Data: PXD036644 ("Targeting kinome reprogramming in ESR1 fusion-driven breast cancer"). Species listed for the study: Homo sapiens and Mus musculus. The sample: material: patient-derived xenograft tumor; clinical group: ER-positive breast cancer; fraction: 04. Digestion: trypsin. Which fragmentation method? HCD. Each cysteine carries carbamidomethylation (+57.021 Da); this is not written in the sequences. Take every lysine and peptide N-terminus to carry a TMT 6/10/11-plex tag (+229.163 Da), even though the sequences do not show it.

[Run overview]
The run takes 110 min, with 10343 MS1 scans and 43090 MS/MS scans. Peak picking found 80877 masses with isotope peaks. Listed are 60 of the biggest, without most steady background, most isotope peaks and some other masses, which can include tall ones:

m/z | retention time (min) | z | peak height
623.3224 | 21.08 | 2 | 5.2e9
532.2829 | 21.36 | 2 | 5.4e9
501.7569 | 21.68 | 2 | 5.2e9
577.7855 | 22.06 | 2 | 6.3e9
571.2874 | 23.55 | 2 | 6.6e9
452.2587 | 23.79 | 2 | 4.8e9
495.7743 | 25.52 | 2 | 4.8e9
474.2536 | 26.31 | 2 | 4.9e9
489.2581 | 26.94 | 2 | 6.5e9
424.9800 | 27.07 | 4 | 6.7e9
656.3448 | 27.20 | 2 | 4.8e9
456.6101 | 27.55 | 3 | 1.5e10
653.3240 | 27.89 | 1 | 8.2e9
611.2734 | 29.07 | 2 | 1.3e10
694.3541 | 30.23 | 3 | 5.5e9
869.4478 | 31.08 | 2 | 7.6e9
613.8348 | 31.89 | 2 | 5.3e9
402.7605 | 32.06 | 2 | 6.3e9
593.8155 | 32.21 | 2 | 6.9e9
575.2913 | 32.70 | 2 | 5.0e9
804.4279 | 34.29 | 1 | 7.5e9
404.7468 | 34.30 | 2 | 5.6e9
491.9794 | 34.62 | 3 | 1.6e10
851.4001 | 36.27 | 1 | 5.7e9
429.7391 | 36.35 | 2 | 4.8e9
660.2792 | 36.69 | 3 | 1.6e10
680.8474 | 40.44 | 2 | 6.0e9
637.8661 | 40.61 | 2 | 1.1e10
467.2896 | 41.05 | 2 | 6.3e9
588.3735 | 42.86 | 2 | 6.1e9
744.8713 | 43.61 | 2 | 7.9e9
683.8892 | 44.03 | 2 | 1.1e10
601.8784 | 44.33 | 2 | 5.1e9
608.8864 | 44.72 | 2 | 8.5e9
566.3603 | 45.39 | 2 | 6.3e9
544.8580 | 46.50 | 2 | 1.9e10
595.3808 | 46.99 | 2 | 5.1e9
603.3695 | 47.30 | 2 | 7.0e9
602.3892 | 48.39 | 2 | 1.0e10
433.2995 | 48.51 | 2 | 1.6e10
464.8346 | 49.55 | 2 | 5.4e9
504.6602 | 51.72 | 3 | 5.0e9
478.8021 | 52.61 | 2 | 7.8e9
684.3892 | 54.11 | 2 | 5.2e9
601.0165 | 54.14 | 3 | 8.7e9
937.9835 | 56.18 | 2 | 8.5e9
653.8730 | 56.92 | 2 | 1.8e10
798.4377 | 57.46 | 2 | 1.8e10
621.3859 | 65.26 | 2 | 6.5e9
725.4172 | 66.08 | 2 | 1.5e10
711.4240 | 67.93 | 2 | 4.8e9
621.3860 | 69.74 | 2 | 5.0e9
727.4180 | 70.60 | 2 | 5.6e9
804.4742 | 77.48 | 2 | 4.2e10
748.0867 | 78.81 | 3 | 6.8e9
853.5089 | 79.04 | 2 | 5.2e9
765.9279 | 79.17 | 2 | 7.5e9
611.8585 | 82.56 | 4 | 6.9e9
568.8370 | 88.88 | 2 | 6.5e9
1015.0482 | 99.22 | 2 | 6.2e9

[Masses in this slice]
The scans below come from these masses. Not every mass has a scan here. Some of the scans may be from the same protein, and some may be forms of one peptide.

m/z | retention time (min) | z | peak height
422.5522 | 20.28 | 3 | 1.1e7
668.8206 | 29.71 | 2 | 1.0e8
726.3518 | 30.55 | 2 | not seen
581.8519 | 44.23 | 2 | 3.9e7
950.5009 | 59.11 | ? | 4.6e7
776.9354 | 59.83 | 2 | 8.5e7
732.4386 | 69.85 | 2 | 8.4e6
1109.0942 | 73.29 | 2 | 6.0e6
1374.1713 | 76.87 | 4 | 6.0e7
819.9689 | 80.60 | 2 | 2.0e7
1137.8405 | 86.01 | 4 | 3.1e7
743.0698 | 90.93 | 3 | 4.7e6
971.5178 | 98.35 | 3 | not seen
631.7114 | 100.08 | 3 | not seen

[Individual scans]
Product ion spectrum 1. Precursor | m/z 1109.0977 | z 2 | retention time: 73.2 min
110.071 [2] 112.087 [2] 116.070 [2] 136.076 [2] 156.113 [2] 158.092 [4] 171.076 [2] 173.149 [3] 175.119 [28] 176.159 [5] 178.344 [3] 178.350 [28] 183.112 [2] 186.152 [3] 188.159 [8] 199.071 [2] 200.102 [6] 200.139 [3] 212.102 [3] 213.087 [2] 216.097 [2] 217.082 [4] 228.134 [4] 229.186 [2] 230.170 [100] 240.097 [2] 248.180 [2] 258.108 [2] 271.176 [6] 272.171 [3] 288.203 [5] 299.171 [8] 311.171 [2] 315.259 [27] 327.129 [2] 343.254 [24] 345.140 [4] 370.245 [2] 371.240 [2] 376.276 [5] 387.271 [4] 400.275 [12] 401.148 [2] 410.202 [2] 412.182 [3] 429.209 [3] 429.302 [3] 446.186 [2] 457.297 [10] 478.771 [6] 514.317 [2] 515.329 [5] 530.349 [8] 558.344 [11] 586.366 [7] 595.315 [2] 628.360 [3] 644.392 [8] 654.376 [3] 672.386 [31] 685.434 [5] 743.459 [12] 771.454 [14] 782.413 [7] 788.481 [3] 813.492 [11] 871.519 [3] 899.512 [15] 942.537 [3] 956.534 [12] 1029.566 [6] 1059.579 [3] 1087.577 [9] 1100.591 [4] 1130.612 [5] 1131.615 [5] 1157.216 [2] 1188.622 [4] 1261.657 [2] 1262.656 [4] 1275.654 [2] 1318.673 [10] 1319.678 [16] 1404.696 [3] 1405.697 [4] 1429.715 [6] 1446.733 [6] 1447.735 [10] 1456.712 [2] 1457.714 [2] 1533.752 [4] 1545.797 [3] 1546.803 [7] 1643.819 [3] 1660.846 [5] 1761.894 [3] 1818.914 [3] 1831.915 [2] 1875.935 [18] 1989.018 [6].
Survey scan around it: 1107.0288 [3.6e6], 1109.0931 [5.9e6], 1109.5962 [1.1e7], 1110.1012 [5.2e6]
Ranked matches: {"IGGTNVQGMTSEQVAQVLR": "99%"}
Source protein: InaD-like protein (PATJ, Q8NI35, Homo sapiens)
Assignments:
mz,ion
112.087,imm R-NH3
158.092,y1-NH3
175.119,y1
199.071,int. SE-H2O
200.102,int. AQ
200.139,int. VQ-CO
216.097,int. TN
217.082,int. SE
228.134,int. VQ
230.170,cleaved tag
240.097,int. EQ-H2O
258.108,int. EQ
271.176,y2-NH3
288.203,y2
299.171,int. QVA
315.259,a1
327.129,int. SEQ-H2O
343.254,b1
345.140,int. SEQ
370.245,y3-NH3
387.271,y3
400.275,b2
429.302,a3
446.186,int. TSEQ
457.297,b3
515.329,y4
530.349,a4
558.344,b4
586.366,y5
644.392,a5
654.376,b5-H2O
672.386,b5
685.434,y6
743.459,a6
771.454,b6
813.492,y7
871.519,a7
899.512,b7
942.537,y8
956.534,b8
1029.566,y9
1059.579,a9
1087.577,b9
1100.591,precursor-NH3(2+)
1130.612,y10
1131.615,y10 13C
1188.622,b10
1261.657,y11
1275.654,b11
1318.673,y12
1319.678,y12 13C
1404.696,b12
1405.697,b12 13C
1429.715,y13-NH3
1446.733,y13
1447.735,y13 13C
1545.797,y14

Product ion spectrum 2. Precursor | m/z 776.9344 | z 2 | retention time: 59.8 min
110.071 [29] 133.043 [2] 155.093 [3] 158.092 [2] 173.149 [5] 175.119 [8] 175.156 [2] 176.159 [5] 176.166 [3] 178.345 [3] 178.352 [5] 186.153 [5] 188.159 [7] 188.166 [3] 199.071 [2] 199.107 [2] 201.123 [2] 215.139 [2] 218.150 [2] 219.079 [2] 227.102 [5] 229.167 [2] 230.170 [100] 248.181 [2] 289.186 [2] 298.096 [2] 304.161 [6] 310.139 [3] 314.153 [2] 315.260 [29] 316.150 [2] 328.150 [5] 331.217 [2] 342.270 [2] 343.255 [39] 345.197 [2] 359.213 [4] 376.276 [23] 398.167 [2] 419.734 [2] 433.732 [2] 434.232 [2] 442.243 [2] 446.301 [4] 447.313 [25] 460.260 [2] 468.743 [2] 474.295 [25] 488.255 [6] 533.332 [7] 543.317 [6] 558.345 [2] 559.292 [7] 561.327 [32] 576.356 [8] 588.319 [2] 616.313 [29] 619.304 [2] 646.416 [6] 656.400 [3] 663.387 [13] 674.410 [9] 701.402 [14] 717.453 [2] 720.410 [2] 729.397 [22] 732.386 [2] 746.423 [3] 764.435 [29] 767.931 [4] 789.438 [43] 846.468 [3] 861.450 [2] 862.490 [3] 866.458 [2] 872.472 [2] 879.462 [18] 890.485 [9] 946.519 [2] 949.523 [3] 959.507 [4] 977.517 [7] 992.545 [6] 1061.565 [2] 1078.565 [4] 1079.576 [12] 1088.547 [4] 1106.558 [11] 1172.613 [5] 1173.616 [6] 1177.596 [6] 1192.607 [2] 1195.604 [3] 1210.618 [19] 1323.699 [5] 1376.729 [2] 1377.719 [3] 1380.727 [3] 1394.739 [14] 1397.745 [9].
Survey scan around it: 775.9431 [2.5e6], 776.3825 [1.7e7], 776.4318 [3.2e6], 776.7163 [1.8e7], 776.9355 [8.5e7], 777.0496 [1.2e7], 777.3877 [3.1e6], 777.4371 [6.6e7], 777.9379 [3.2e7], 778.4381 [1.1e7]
Ranked matches: {"IMSIDTSEAK": "99%"}
Source protein: Xanthine dehydrogenase/oxidase (Xdh, Q00519, Mus musculus)
Assignments:
mz,ion
201.123,int. SI
219.079,int. MS
230.170,cleaved tag
315.260,a1
316.150,int. SID
343.255,b1
376.276,y1
446.301,a2
447.313,y2
474.295,b2
533.332,a3
543.317,b3-H2O
558.345,y3-H2O
561.327,b3
576.356,y3
646.416,a4
656.400,b4-H2O
663.387,y4
674.410,b4
746.423,y5-H2O
764.435,y5
767.931,precursor-H2O(2+)
789.438,b5
861.450,y6-H2O
862.490,a6
872.472,b6-H2O
879.462,y6
890.485,b6
949.523,a7
959.507,b7-H2O
977.517,b7
992.545,y7
1061.565,y8-H2O
1078.565,a8
1079.576,y8
1088.547,b8-H2O
1106.558,b8
1177.596,b9
1192.607,y9-H2O
1210.618,y9
Likely co-fragmented peptide: EEAGLHCEPETLLSVEER (3+), giving y1 175.119, y2 304.161, b2 488.255, b3 559.292, b4 616.313, y5 619.304, b5 729.397, y6 732.386, b6 866.458, y8 946.519, y10 1172.613

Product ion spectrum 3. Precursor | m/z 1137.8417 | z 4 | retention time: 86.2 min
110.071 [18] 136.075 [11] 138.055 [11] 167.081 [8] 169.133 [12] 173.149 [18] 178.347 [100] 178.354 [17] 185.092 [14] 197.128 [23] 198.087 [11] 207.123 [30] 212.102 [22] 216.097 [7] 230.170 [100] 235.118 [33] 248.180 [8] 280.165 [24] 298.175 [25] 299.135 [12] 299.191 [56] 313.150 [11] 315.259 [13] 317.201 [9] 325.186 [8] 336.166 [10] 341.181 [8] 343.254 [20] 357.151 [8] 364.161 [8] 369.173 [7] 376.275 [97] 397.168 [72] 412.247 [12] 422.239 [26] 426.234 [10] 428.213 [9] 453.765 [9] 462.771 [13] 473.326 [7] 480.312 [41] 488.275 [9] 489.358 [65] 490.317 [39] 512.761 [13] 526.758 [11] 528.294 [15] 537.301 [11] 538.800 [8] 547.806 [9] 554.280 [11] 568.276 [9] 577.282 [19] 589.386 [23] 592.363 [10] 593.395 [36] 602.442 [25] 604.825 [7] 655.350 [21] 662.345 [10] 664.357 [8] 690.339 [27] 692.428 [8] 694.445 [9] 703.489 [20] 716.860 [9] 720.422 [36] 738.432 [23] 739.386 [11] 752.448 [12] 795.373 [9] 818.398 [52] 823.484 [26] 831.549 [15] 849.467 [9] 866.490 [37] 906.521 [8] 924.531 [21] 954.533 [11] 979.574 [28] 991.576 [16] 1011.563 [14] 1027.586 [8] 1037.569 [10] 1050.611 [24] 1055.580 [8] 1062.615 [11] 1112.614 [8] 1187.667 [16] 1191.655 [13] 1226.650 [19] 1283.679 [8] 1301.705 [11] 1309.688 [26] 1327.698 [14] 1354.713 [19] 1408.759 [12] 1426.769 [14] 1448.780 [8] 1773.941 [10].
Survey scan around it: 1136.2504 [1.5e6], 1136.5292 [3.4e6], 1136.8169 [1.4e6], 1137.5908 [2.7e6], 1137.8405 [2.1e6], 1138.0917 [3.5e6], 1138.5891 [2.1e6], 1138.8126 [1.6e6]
Ranked matches: {"IHITETSTNTVPNTSPTAASASADLNGQAIYEACQTILK picked at isotope +1": "75%", "IHITETSTNTVPNTSPTAASASADLN[+0.9840]GQAIYEACQTILK": "15%"}
The 1 Da shift has two readings: isotope or deamidation.
Source protein: Xanthine dehydrogenase/oxidase (Xdh, Q00519, Mus musculus)
Assignments (top candidate):
mz,ion
110.071,imm H
136.075,imm Y
230.170,cleaved tag
280.165,int. TVP-H2O
298.175,int. TVP
313.150,int. PNT
315.259,a1
341.181,int. PTAA
343.254,b1
376.275,y1
412.247,b5(2+)
428.213,int. PTAAS
453.765,b6-H2O(2+)
462.771,b6(2+)
480.312,b2
489.358,y2
547.806,b8-H2O(2+)
593.395,b3
602.442,y3
604.825,b9-H2O(2+)
655.350,b10-H2O(2+)
664.357,b10(2+)
694.445,b4
703.489,y4
823.484,b5
831.549,y5
906.521,b6-H2O
924.531,b6
991.576,y6
1011.563,b7
1062.615,y7
1112.614,b8
1191.655,y8
1226.650,b9
1309.688,b10-H2O
1327.698,b10
1354.713,y9
1408.759,b11-H2O
1426.769,b11

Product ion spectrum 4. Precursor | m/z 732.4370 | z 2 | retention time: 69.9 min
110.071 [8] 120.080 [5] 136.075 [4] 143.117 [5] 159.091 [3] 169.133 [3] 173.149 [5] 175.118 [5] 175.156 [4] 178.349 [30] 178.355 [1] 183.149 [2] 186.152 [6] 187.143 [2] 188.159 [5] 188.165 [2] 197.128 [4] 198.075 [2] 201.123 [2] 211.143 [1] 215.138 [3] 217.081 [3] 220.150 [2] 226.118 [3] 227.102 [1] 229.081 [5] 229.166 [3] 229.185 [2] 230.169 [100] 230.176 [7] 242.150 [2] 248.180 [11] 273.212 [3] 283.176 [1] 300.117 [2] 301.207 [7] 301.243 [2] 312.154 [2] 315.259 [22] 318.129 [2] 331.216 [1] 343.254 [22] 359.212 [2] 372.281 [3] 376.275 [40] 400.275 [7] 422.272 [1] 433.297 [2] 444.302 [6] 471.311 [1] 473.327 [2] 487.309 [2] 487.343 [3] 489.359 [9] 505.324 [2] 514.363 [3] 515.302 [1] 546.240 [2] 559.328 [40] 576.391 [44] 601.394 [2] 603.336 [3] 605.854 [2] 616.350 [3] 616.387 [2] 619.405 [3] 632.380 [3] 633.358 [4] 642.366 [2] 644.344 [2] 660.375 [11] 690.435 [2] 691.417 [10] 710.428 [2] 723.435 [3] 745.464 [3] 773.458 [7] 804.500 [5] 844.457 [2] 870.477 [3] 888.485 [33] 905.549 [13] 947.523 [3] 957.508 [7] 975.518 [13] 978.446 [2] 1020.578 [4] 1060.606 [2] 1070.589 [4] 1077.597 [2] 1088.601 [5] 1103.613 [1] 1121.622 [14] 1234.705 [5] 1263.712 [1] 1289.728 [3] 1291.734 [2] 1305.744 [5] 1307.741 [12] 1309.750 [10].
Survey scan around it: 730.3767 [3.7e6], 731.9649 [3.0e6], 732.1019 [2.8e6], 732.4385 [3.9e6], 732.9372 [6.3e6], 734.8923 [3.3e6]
Ranked matches: {"ITDTLDSIK": "99%"}
Source protein: Carbonic anhydrase 13 (CA13, Q8N1Q1, Homo sapiens)
Assignments:
mz,ion
187.143,int. TL-CO
197.128,int. TL-H2O
201.123,int. SI
215.138,int. TL
217.081,int. TD
230.169,cleaved tag
300.117,int. TDT-H2O
315.259,a1
318.129,int. TDT
343.254,b1
376.275,y1
444.302,b2
489.359,y2
559.328,b3
576.391,y3
632.380,a4
642.366,b4-H2O
660.375,b4
691.417,y4
723.435,precursor-H2O(2+)
745.464,a5
773.458,b5
804.500,y5
870.477,b6-H2O
888.485,b6
905.549,y6
947.523,a7
957.508,b7-H2O
975.518,b7
1020.578,y7
1060.606,a8
1070.589,b8-H2O
1088.601,b8
1103.613,y8-H2O
1121.622,y8

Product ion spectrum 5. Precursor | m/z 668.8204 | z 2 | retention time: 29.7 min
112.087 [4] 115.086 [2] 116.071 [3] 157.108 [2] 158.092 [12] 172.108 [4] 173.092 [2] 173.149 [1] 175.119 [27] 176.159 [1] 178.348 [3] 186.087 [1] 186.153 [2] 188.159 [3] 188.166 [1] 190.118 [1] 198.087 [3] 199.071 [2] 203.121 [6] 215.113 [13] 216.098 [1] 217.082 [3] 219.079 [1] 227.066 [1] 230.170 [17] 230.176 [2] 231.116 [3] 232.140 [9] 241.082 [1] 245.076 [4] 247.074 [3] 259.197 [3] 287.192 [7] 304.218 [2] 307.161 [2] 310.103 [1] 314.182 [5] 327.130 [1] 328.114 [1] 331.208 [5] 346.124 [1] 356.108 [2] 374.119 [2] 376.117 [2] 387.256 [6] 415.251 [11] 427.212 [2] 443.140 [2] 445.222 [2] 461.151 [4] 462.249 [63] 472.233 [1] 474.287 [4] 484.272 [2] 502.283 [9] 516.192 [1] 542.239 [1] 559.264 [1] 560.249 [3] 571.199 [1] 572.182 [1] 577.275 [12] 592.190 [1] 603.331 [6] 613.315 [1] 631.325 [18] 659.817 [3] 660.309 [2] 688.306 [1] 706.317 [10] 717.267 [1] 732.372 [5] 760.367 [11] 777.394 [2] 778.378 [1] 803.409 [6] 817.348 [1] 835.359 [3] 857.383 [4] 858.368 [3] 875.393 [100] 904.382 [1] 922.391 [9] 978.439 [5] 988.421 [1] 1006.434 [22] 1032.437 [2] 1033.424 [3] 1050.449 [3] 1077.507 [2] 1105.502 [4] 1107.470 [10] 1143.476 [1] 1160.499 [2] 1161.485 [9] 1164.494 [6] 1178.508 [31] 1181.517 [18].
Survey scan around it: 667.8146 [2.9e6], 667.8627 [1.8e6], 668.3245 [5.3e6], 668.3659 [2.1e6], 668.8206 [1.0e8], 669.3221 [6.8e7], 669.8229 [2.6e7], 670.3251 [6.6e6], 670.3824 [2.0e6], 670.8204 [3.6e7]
Ranked matches: {"GQSEEDMVGR": "99%"}
Source protein: Xanthine dehydrogenase/oxidase (Xdh, Q00519, Mus musculus)
Assignments:
mz,ion
112.087,imm R-NH3
157.108,y1-H2O
158.092,y1-NH3
175.119,y1
198.087,int. QS-H2O
199.071,int. SE-H2O
203.121,int. MV-CO
215.113,y2-NH3
216.098,int. QS
217.082,int. SE
219.079,int. DM-CO
227.066,int. ED-H2O
230.170,cleaved tag
231.116,int. MV
232.140,y2
245.076,int. ED
247.074,int. DM
259.197,a1
287.192,b1
314.182,y3-NH3
328.114,int. SEE-H2O
331.208,y3
346.124,int. SEE
356.108,int. EED-H2O
374.119,int. EED
376.117,int. EDM
387.256,a2
415.251,b2
445.222,y4-NH3
461.151,int. SEED
462.249,y4
474.287,a3
484.272,b3-H2O
502.283,b3
559.264,y5-H2O
560.249,y5-NH3
577.275,y5
603.331,a4
613.315,b4-H2O
631.325,b4
659.817,precursor-H2O(2+)
660.309,precursor-NH3(2+)
688.306,y6-H2O
706.317,y6
732.372,a5
760.367,b5
817.348,y7-H2O
835.359,y7
857.383,b6-H2O
858.368,b6-NH3
875.393,b6
904.382,y8-H2O
922.391,y8
978.439,a7
988.421,b7-H2O
1006.434,b7
1032.437,y9-H2O
1033.424,y9-NH3
1050.449,y9
1077.507,a8
1105.502,b8

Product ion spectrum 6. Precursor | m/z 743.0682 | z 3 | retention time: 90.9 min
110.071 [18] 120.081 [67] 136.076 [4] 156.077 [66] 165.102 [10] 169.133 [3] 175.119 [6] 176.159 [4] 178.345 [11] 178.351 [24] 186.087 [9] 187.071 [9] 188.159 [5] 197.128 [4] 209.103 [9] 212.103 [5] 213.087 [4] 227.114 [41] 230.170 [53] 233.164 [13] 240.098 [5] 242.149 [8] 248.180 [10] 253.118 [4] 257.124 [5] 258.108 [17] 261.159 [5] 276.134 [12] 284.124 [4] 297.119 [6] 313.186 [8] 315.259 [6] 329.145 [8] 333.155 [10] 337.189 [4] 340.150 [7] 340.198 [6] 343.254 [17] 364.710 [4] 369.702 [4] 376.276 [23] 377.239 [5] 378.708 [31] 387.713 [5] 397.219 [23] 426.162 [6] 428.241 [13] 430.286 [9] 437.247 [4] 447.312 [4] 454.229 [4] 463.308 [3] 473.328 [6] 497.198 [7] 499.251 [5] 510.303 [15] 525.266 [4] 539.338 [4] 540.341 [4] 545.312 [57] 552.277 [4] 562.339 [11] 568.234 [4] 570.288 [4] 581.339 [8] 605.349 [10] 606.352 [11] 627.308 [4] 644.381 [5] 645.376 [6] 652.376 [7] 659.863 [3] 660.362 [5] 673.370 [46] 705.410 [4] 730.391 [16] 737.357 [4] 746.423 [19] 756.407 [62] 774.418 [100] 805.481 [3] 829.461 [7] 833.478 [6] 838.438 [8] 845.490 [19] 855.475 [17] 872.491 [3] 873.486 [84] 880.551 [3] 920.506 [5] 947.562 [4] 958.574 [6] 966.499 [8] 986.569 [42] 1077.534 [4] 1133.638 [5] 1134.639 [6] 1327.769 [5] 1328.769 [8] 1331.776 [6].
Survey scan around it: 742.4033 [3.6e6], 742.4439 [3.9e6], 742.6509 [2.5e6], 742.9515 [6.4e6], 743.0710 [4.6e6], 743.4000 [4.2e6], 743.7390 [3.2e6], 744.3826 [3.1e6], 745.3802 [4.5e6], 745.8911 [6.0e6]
Ranked matches: {"LSDQTVLFQGAGEAALGIAH": "99%"}
Source protein: NADP-dependent malic enzyme (Me1, P06801, Mus musculus)
Assignments:
mz,ion
110.071,imm H
120.081,imm F
156.077,y1
186.087,int. QG
187.071,int. GE
209.103,y2-H2O
227.114,y2
230.170,cleaved tag
233.164,int. LF-CO
240.098,int. AGE-H2O
242.149,int. ALG
257.124,int. QGA
258.108,int. AGE
261.159,int. LF
276.134,int. FQ
313.186,int. AALG
315.259,a1
329.145,int. AGEA
333.155,int. FQG
340.198,y3
343.254,b1
397.219,y4
430.286,b2
510.303,y5
545.312,b3
581.339,y6
645.376,a4
652.376,y7
673.370,b4
746.423,a5
756.407,b5-H2O
774.418,b5
838.438,y9
845.490,a6
855.475,b6-H2O
873.486,b6
958.574,a7
966.499,y11
986.569,b7
1077.534,y12-NH3
1133.638,b8
1134.639,b8 13C

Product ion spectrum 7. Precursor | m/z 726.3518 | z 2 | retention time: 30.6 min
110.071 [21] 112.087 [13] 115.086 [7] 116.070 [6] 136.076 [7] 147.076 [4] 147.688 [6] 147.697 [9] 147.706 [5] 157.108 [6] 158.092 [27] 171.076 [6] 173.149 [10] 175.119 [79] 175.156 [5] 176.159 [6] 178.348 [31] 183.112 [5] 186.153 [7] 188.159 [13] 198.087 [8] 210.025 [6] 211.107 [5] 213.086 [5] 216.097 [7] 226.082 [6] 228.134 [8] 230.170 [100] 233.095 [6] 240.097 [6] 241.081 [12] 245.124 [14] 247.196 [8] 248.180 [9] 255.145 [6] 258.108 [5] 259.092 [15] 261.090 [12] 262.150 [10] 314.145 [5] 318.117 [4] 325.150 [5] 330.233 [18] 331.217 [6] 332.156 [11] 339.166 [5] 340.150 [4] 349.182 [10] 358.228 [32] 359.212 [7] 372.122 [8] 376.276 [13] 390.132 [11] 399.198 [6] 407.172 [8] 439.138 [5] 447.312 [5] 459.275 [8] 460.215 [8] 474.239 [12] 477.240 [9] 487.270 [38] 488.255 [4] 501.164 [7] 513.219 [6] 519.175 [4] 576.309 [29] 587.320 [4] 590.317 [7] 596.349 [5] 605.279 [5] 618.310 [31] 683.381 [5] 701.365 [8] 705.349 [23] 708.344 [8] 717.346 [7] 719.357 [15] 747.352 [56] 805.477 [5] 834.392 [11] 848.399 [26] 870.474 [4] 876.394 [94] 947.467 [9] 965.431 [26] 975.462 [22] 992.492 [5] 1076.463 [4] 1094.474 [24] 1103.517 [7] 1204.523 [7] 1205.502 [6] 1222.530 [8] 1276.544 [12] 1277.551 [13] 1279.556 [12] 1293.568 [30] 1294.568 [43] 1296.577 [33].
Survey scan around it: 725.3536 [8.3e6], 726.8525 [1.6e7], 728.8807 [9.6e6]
Ranked matches: {"QEMQ[+0.9840]EVQSSR": "99%"}
Source protein: Heterogeneous nuclear ribonucleoproteins A2/B1 (HNRNPA2B1, P22626, Homo sapiens)
Assignments:
mz,ion
112.087,imm R-NH3
157.108,y1-H2O
158.092,y1-NH3
175.119,y1
198.087,int. QS-H2O
216.097,int. QS
228.134,int. VQ
230.170,cleaved tag
233.095,int. EM-CO
241.081,int. Q[+0.9840]E-H2O
245.124,y2-NH3
259.092,int. Q[+0.9840]E
261.090,int. EM
262.150,y2
330.233,a1
332.156,y3-NH3
349.182,y3
358.228,b1
372.122,int. EMQ[+0.9840]-H2O
390.132,int. EMQ[+0.9840]
459.275,a2
460.215,y4-NH3
477.240,y4
487.270,b2
519.175,int. EMQ[+0.9840]E
576.309,y5
590.317,a3
618.310,b3
705.349,y6
717.346,precursor-H2O(2+)
719.357,a4
747.352,b4
834.392,y7
848.399,a5
876.394,b5
947.467,a6
965.431,y8
975.462,b6
1076.463,y9-H2O
1094.474,y9
1103.517,b7

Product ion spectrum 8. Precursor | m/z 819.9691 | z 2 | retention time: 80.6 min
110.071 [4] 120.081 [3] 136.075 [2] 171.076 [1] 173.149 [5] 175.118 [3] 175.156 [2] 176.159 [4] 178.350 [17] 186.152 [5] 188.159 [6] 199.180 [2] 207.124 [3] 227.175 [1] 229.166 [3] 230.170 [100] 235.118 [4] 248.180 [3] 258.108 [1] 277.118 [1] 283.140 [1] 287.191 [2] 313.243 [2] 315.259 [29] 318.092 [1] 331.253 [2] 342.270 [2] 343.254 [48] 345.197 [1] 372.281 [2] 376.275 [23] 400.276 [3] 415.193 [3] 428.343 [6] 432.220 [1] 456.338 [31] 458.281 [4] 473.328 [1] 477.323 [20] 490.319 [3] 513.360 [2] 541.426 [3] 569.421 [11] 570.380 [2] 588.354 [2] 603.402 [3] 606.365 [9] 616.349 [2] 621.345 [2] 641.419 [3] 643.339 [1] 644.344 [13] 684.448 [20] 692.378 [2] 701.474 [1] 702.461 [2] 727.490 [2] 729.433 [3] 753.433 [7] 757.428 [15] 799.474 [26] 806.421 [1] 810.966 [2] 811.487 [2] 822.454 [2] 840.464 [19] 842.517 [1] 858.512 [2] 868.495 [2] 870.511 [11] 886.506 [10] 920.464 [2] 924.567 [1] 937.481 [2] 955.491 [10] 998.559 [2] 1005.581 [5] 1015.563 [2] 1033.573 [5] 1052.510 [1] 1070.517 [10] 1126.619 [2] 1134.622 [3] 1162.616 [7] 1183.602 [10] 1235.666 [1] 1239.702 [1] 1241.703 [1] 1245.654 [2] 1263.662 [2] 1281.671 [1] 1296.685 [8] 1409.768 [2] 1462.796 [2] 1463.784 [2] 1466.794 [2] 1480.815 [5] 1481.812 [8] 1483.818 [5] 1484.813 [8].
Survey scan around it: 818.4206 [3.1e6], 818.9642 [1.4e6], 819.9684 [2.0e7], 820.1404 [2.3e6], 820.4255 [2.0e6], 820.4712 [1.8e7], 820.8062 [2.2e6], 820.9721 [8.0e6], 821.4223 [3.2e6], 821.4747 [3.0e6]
Ranked matches: {"LLLDDSFETK": "99%"}
Source protein: Phosphatidylinositol 4-phosphate 3-kinase C2 domain-containing subunit alpha (PIK3C2A, O00443, Homo sapiens)
Assignments:
mz,ion
120.081,imm F
199.180,int. LL-CO
227.175,int. LL
230.170,cleaved tag
277.118,int. FE
315.259,a1
318.092,int. DDS
343.254,b1
376.275,y1
428.343,a2
456.338,b2
477.323,y2
541.426,a3
569.421,b3
588.354,y3-H2O
606.365,y3
684.448,b4
753.433,y4
799.474,b5
810.966,precursor-H2O(2+)
822.454,y5-H2O
840.464,y5
858.512,a6
868.495,b6-H2O
886.506,b6
937.481,y6-H2O
955.491,y6
1005.581,a7
1015.563,b7-H2O
1033.573,b7
1052.510,y7-H2O
1070.517,y7
1134.622,a8
1162.616,b8
1183.602,y8
1235.666,a9
1245.654,b9-H2O
1263.662,b9
1296.685,y9
Likely co-fragmented peptide: LDGEIIPHIPANQEVLNK (3+), giving b2 458.281, y2 490.319, y3 603.402, b4 644.344, b5 757.428, b6 870.511, y9 1241.703

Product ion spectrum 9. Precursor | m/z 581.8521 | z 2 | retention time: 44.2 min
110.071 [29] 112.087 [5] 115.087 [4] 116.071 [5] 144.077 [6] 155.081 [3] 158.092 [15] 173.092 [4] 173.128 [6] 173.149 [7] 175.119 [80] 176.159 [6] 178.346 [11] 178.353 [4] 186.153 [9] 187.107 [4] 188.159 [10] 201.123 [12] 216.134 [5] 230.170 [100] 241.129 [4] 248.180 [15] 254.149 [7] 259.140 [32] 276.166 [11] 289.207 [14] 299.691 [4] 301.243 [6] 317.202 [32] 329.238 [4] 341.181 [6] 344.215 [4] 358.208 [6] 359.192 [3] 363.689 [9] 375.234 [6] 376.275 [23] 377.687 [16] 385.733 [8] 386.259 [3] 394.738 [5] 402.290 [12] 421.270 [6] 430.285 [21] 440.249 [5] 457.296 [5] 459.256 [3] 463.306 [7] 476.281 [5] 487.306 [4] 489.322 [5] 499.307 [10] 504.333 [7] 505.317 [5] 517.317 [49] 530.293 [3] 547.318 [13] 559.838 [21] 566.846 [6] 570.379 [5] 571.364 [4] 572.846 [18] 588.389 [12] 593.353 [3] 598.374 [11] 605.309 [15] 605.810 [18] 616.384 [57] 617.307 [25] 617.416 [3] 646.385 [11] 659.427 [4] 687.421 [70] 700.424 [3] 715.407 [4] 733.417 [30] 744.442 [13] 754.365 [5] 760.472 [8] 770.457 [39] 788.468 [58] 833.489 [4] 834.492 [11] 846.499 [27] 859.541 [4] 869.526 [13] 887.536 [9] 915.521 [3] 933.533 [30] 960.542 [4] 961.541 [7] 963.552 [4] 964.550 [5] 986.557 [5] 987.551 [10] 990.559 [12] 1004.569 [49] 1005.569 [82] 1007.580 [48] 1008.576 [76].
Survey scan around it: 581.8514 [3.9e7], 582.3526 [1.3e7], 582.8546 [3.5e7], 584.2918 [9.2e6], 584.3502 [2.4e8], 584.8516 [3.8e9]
Ranked matches: {"SLSVATVTR": "99%"}
Source protein: Phosphatidylinositol 4-phosphate 3-kinase C2 domain-containing subunit alpha (PIK3C2A, O00443, Homo sapiens)
Assignments:
mz,ion
112.087,imm R-NH3
155.081,int. AT-H2O
158.092,y1-NH3
173.092,int. AT
173.128,int. LS-CO
175.119,y1
187.107,int. SV
201.123,int. LS
230.170,cleaved tag
259.140,y2-NH3
276.166,y2
289.207,a1
317.202,b1
358.208,y3-NH3
359.192,int. SVAT
375.234,y3
402.290,a2
430.285,b2
459.256,y4-NH3
476.281,y4
489.322,a3
499.307,b3-H2O
517.317,b3
530.293,y5-NH3
547.318,y5
572.846,precursor-H2O(2+)
588.389,a4
598.374,b4-H2O
616.384,b4
646.385,y6
659.427,a5
687.421,b5
715.407,y7-H2O
733.417,y7
760.472,a6
770.457,b6-H2O
788.468,b6
846.499,y8
859.541,a7
869.526,b7-H2O
887.536,b7

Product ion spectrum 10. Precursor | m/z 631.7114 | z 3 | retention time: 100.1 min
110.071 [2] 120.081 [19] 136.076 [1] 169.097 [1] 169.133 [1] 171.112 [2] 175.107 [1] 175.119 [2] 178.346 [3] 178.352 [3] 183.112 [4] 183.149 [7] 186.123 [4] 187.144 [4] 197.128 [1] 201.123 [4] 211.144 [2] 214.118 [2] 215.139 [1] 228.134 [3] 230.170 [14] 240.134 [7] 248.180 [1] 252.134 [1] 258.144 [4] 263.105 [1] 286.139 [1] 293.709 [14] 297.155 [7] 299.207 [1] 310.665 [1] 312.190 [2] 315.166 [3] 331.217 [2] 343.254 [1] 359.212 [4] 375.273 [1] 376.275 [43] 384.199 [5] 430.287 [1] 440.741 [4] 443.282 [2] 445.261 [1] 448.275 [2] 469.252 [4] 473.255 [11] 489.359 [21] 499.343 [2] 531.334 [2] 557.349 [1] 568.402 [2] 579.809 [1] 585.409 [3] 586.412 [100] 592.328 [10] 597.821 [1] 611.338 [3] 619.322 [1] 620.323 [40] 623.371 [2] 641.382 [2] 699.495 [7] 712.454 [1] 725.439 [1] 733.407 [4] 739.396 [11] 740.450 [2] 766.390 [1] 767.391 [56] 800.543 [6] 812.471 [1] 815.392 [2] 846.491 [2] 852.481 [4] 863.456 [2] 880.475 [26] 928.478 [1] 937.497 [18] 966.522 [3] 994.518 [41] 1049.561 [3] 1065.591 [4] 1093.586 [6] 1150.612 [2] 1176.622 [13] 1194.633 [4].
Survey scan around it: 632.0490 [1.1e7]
Ranked matches: {"ENFFLGGVTLPLK": "99%"}
Source protein: Phosphatidylinositol 4-phosphate 3-kinase C2 domain-containing subunit alpha (PIK3C2A, O00443, Homo sapiens)
Assignments:
mz,ion
120.081,imm F
171.112,int. LG
183.112,int. VT-H2O
183.149,int. LP-CO
187.144,int. TL-CO
197.128,int. TL-H2O
201.123,int. VT
211.144,int. LP
214.118,int. GGV
215.139,int. TL
228.134,int. LGG
230.170,cleaved tag
240.134,int. GVT-H2O
258.144,int. GVT
293.709,y3(2+)
312.190,int. TLP
315.166,int. GGVT
331.217,a1
359.212,b1
376.275,y1
445.261,a2
473.255,b2
489.359,y2
568.402,y3-H2O
586.412,y3
592.328,a3
620.323,b3
699.495,y4
739.396,a4
767.391,b4
800.543,y5
852.481,a5
863.456,b5-NH3
880.475,b5
937.497,b6
966.522,a7
994.518,b7
1065.591,a8
1093.586,b8
1176.622,b9-H2O
1194.633,b9

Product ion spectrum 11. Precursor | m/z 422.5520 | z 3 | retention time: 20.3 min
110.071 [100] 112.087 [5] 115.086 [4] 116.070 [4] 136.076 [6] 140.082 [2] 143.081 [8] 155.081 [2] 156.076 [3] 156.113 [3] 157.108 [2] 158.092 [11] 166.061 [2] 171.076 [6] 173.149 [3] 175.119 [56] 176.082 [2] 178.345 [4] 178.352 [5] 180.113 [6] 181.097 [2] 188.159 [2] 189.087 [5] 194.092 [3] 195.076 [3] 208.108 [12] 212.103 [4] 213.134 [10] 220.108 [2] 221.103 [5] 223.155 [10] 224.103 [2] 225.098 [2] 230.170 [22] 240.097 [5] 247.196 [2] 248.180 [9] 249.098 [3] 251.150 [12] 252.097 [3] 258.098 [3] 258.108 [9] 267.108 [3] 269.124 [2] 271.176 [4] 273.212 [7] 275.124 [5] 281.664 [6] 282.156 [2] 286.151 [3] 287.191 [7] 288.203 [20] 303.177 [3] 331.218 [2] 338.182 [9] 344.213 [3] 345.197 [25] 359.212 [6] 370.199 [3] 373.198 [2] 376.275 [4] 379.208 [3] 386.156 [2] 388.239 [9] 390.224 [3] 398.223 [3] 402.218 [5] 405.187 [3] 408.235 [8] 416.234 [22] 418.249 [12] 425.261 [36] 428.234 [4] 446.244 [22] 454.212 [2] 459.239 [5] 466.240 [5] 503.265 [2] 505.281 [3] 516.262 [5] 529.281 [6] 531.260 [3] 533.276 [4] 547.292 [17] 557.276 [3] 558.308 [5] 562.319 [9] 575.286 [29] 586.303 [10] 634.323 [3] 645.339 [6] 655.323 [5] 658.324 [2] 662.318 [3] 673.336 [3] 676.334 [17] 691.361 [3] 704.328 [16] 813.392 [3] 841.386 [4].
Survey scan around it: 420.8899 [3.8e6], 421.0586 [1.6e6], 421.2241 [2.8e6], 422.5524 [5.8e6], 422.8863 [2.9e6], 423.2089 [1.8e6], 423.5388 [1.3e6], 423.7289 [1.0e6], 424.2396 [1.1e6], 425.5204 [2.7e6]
Ranked matches: {"DTEEHHLR": "99%"}
Source protein: Heterogeneous nuclear ribonucleoproteins A2/B1 (HNRNPA2B1, P22626, Homo sapiens) (or a close relative)
Assignments:
mz,ion
110.071,imm H
112.087,imm R-NH3
157.108,y1-H2O
158.092,y1-NH3
175.119,y1
213.134,y3(2+)
223.155,int. HL-CO
230.170,cleaved tag
249.098,int. EH-H2O
251.150,int. HL
267.108,int. EH
271.176,y2-NH3
275.124,int. HH
281.664,y4(2+)
288.203,y2
345.197,b1
408.235,y3-NH3
418.249,a2
425.261,y3
428.234,b2-H2O
446.244,b2
547.292,a3
557.276,b3-H2O
562.319,y4
575.286,b3
676.334,a4
691.361,y5
704.328,b4
813.392,a5
841.386,b5

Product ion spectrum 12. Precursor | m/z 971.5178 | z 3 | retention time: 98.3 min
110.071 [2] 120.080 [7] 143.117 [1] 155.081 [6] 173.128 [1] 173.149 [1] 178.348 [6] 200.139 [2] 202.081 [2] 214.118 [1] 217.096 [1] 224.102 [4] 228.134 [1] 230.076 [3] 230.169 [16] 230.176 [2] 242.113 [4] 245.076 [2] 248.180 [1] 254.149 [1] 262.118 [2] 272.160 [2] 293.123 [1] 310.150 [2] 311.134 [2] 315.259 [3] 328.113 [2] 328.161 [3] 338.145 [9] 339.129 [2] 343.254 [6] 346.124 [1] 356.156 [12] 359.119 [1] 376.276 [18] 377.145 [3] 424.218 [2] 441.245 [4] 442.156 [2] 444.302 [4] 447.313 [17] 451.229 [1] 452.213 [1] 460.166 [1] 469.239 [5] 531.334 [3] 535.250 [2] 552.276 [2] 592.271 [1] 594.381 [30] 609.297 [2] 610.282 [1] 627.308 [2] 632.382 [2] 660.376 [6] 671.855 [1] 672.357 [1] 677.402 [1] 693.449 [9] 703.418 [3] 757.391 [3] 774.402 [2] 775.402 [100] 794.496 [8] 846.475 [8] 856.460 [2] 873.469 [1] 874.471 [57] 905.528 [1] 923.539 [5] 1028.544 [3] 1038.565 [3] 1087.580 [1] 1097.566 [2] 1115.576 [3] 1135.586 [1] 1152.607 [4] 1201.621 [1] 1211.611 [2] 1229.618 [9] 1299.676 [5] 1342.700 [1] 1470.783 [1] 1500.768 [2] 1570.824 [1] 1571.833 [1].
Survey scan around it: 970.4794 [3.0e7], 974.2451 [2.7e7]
Ranked matches: {"LTSEDVPGSNITGIFNDETVFAK": "99%"}
Source protein: Xanthine dehydrogenase/oxidase (Xdh, Q00519, Mus musculus)
Assignments:
mz,ion
120.080,imm F
155.081,int. PG
200.139,int. NI-CO
202.081,int. SN
224.102,int. PGS-H2O
228.134,int. NI
230.076,int. ND
230.169,cleaved tag
242.113,int. PGS
245.076,int. ED
254.149,int. VPG
262.118,int. FN
272.160,int. ITG
315.259,a1
328.113,int. DET-H2O
343.254,b1
346.124,int. DET
356.156,int. PGSN
359.119,int. NDE
376.276,y1
377.145,int. FND
444.302,b2
447.313,y2
460.166,int. NDET
469.239,int. PGSNI
531.334,b3
594.381,y3
632.382,a4
660.376,b4
693.449,y4
757.391,b5-H2O
775.402,b5
794.496,y5
846.475,a6
856.460,b6-H2O
874.471,b6
905.528,y6-H2O
923.539,y6
1028.544,b8
1038.565,y7
1087.580,a9
1097.566,b9-H2O
1115.576,b9
1135.586,y8-NH3
1152.607,y8
1201.621,a10
1211.611,b10-H2O
1229.618,b10
1299.676,y9
1342.700,b11
1500.768,b13
1570.824,y12
1571.833,y12 13C

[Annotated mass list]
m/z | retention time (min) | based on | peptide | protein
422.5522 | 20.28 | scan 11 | DTEEHHLR | HNRNPA2B1 (or a close relative)
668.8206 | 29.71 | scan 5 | GQSEEDMVGR | Xdh
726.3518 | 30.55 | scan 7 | QEMQ[+0.9840]EVQSSR | HNRNPA2B1
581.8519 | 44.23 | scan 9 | SLSVATVTR | PIK3C2A
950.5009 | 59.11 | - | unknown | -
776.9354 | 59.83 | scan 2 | IMSIDTSEAK | Xdh
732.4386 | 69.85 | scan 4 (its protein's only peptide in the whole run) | ITDTLDSIK | CA13 (rests on one peptide)
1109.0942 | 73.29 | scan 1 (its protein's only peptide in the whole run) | IGGTNVQGMTSEQVAQVLR | PATJ (rests on one peptide)
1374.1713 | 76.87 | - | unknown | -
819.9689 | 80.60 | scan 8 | LLLDDSFETK | PIK3C2A
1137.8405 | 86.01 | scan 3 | IHITETSTNTVPNTSPTAASASADLNGQAIYEACQTILK picked at isotope +1 (uncertain) | Xdh
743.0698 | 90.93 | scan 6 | LSDQTVLFQGAGEAALGIAH | Me1
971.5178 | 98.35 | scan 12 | LTSEDVPGSNITGIFNDETVFAK | Xdh
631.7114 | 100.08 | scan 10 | ENFFLGGVTLPLK | PIK3C2A

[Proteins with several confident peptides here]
- Scans 2, 3, 5 and 12: 4 peptides of Xanthine dehydrogenase/oxidase (Xdh, Q00519, Mus musculus). These scans cover residues 569-578, 620-629, 638-660 and 1064-1102 of its 1335 residues.
- Scans 7 and 11: 2 peptides of Heterogeneous nuclear ribonucleoproteins A2/B1 (HNRNPA2B1, P22626, Homo sapiens). These scans cover residues 122-129 and 191-200 of its 353 residues. 1 of the peptides could also come from a close relative.
- Scans 8, 9 and 10: 3 peptides of Phosphatidylinositol 4-phosphate 3-kinase C2 domain-containing subunit alpha (PIK3C2A, O00443, Homo sapiens). These scans cover residues 103-112, 327-335 and 1654-1666 of its 1686 residues.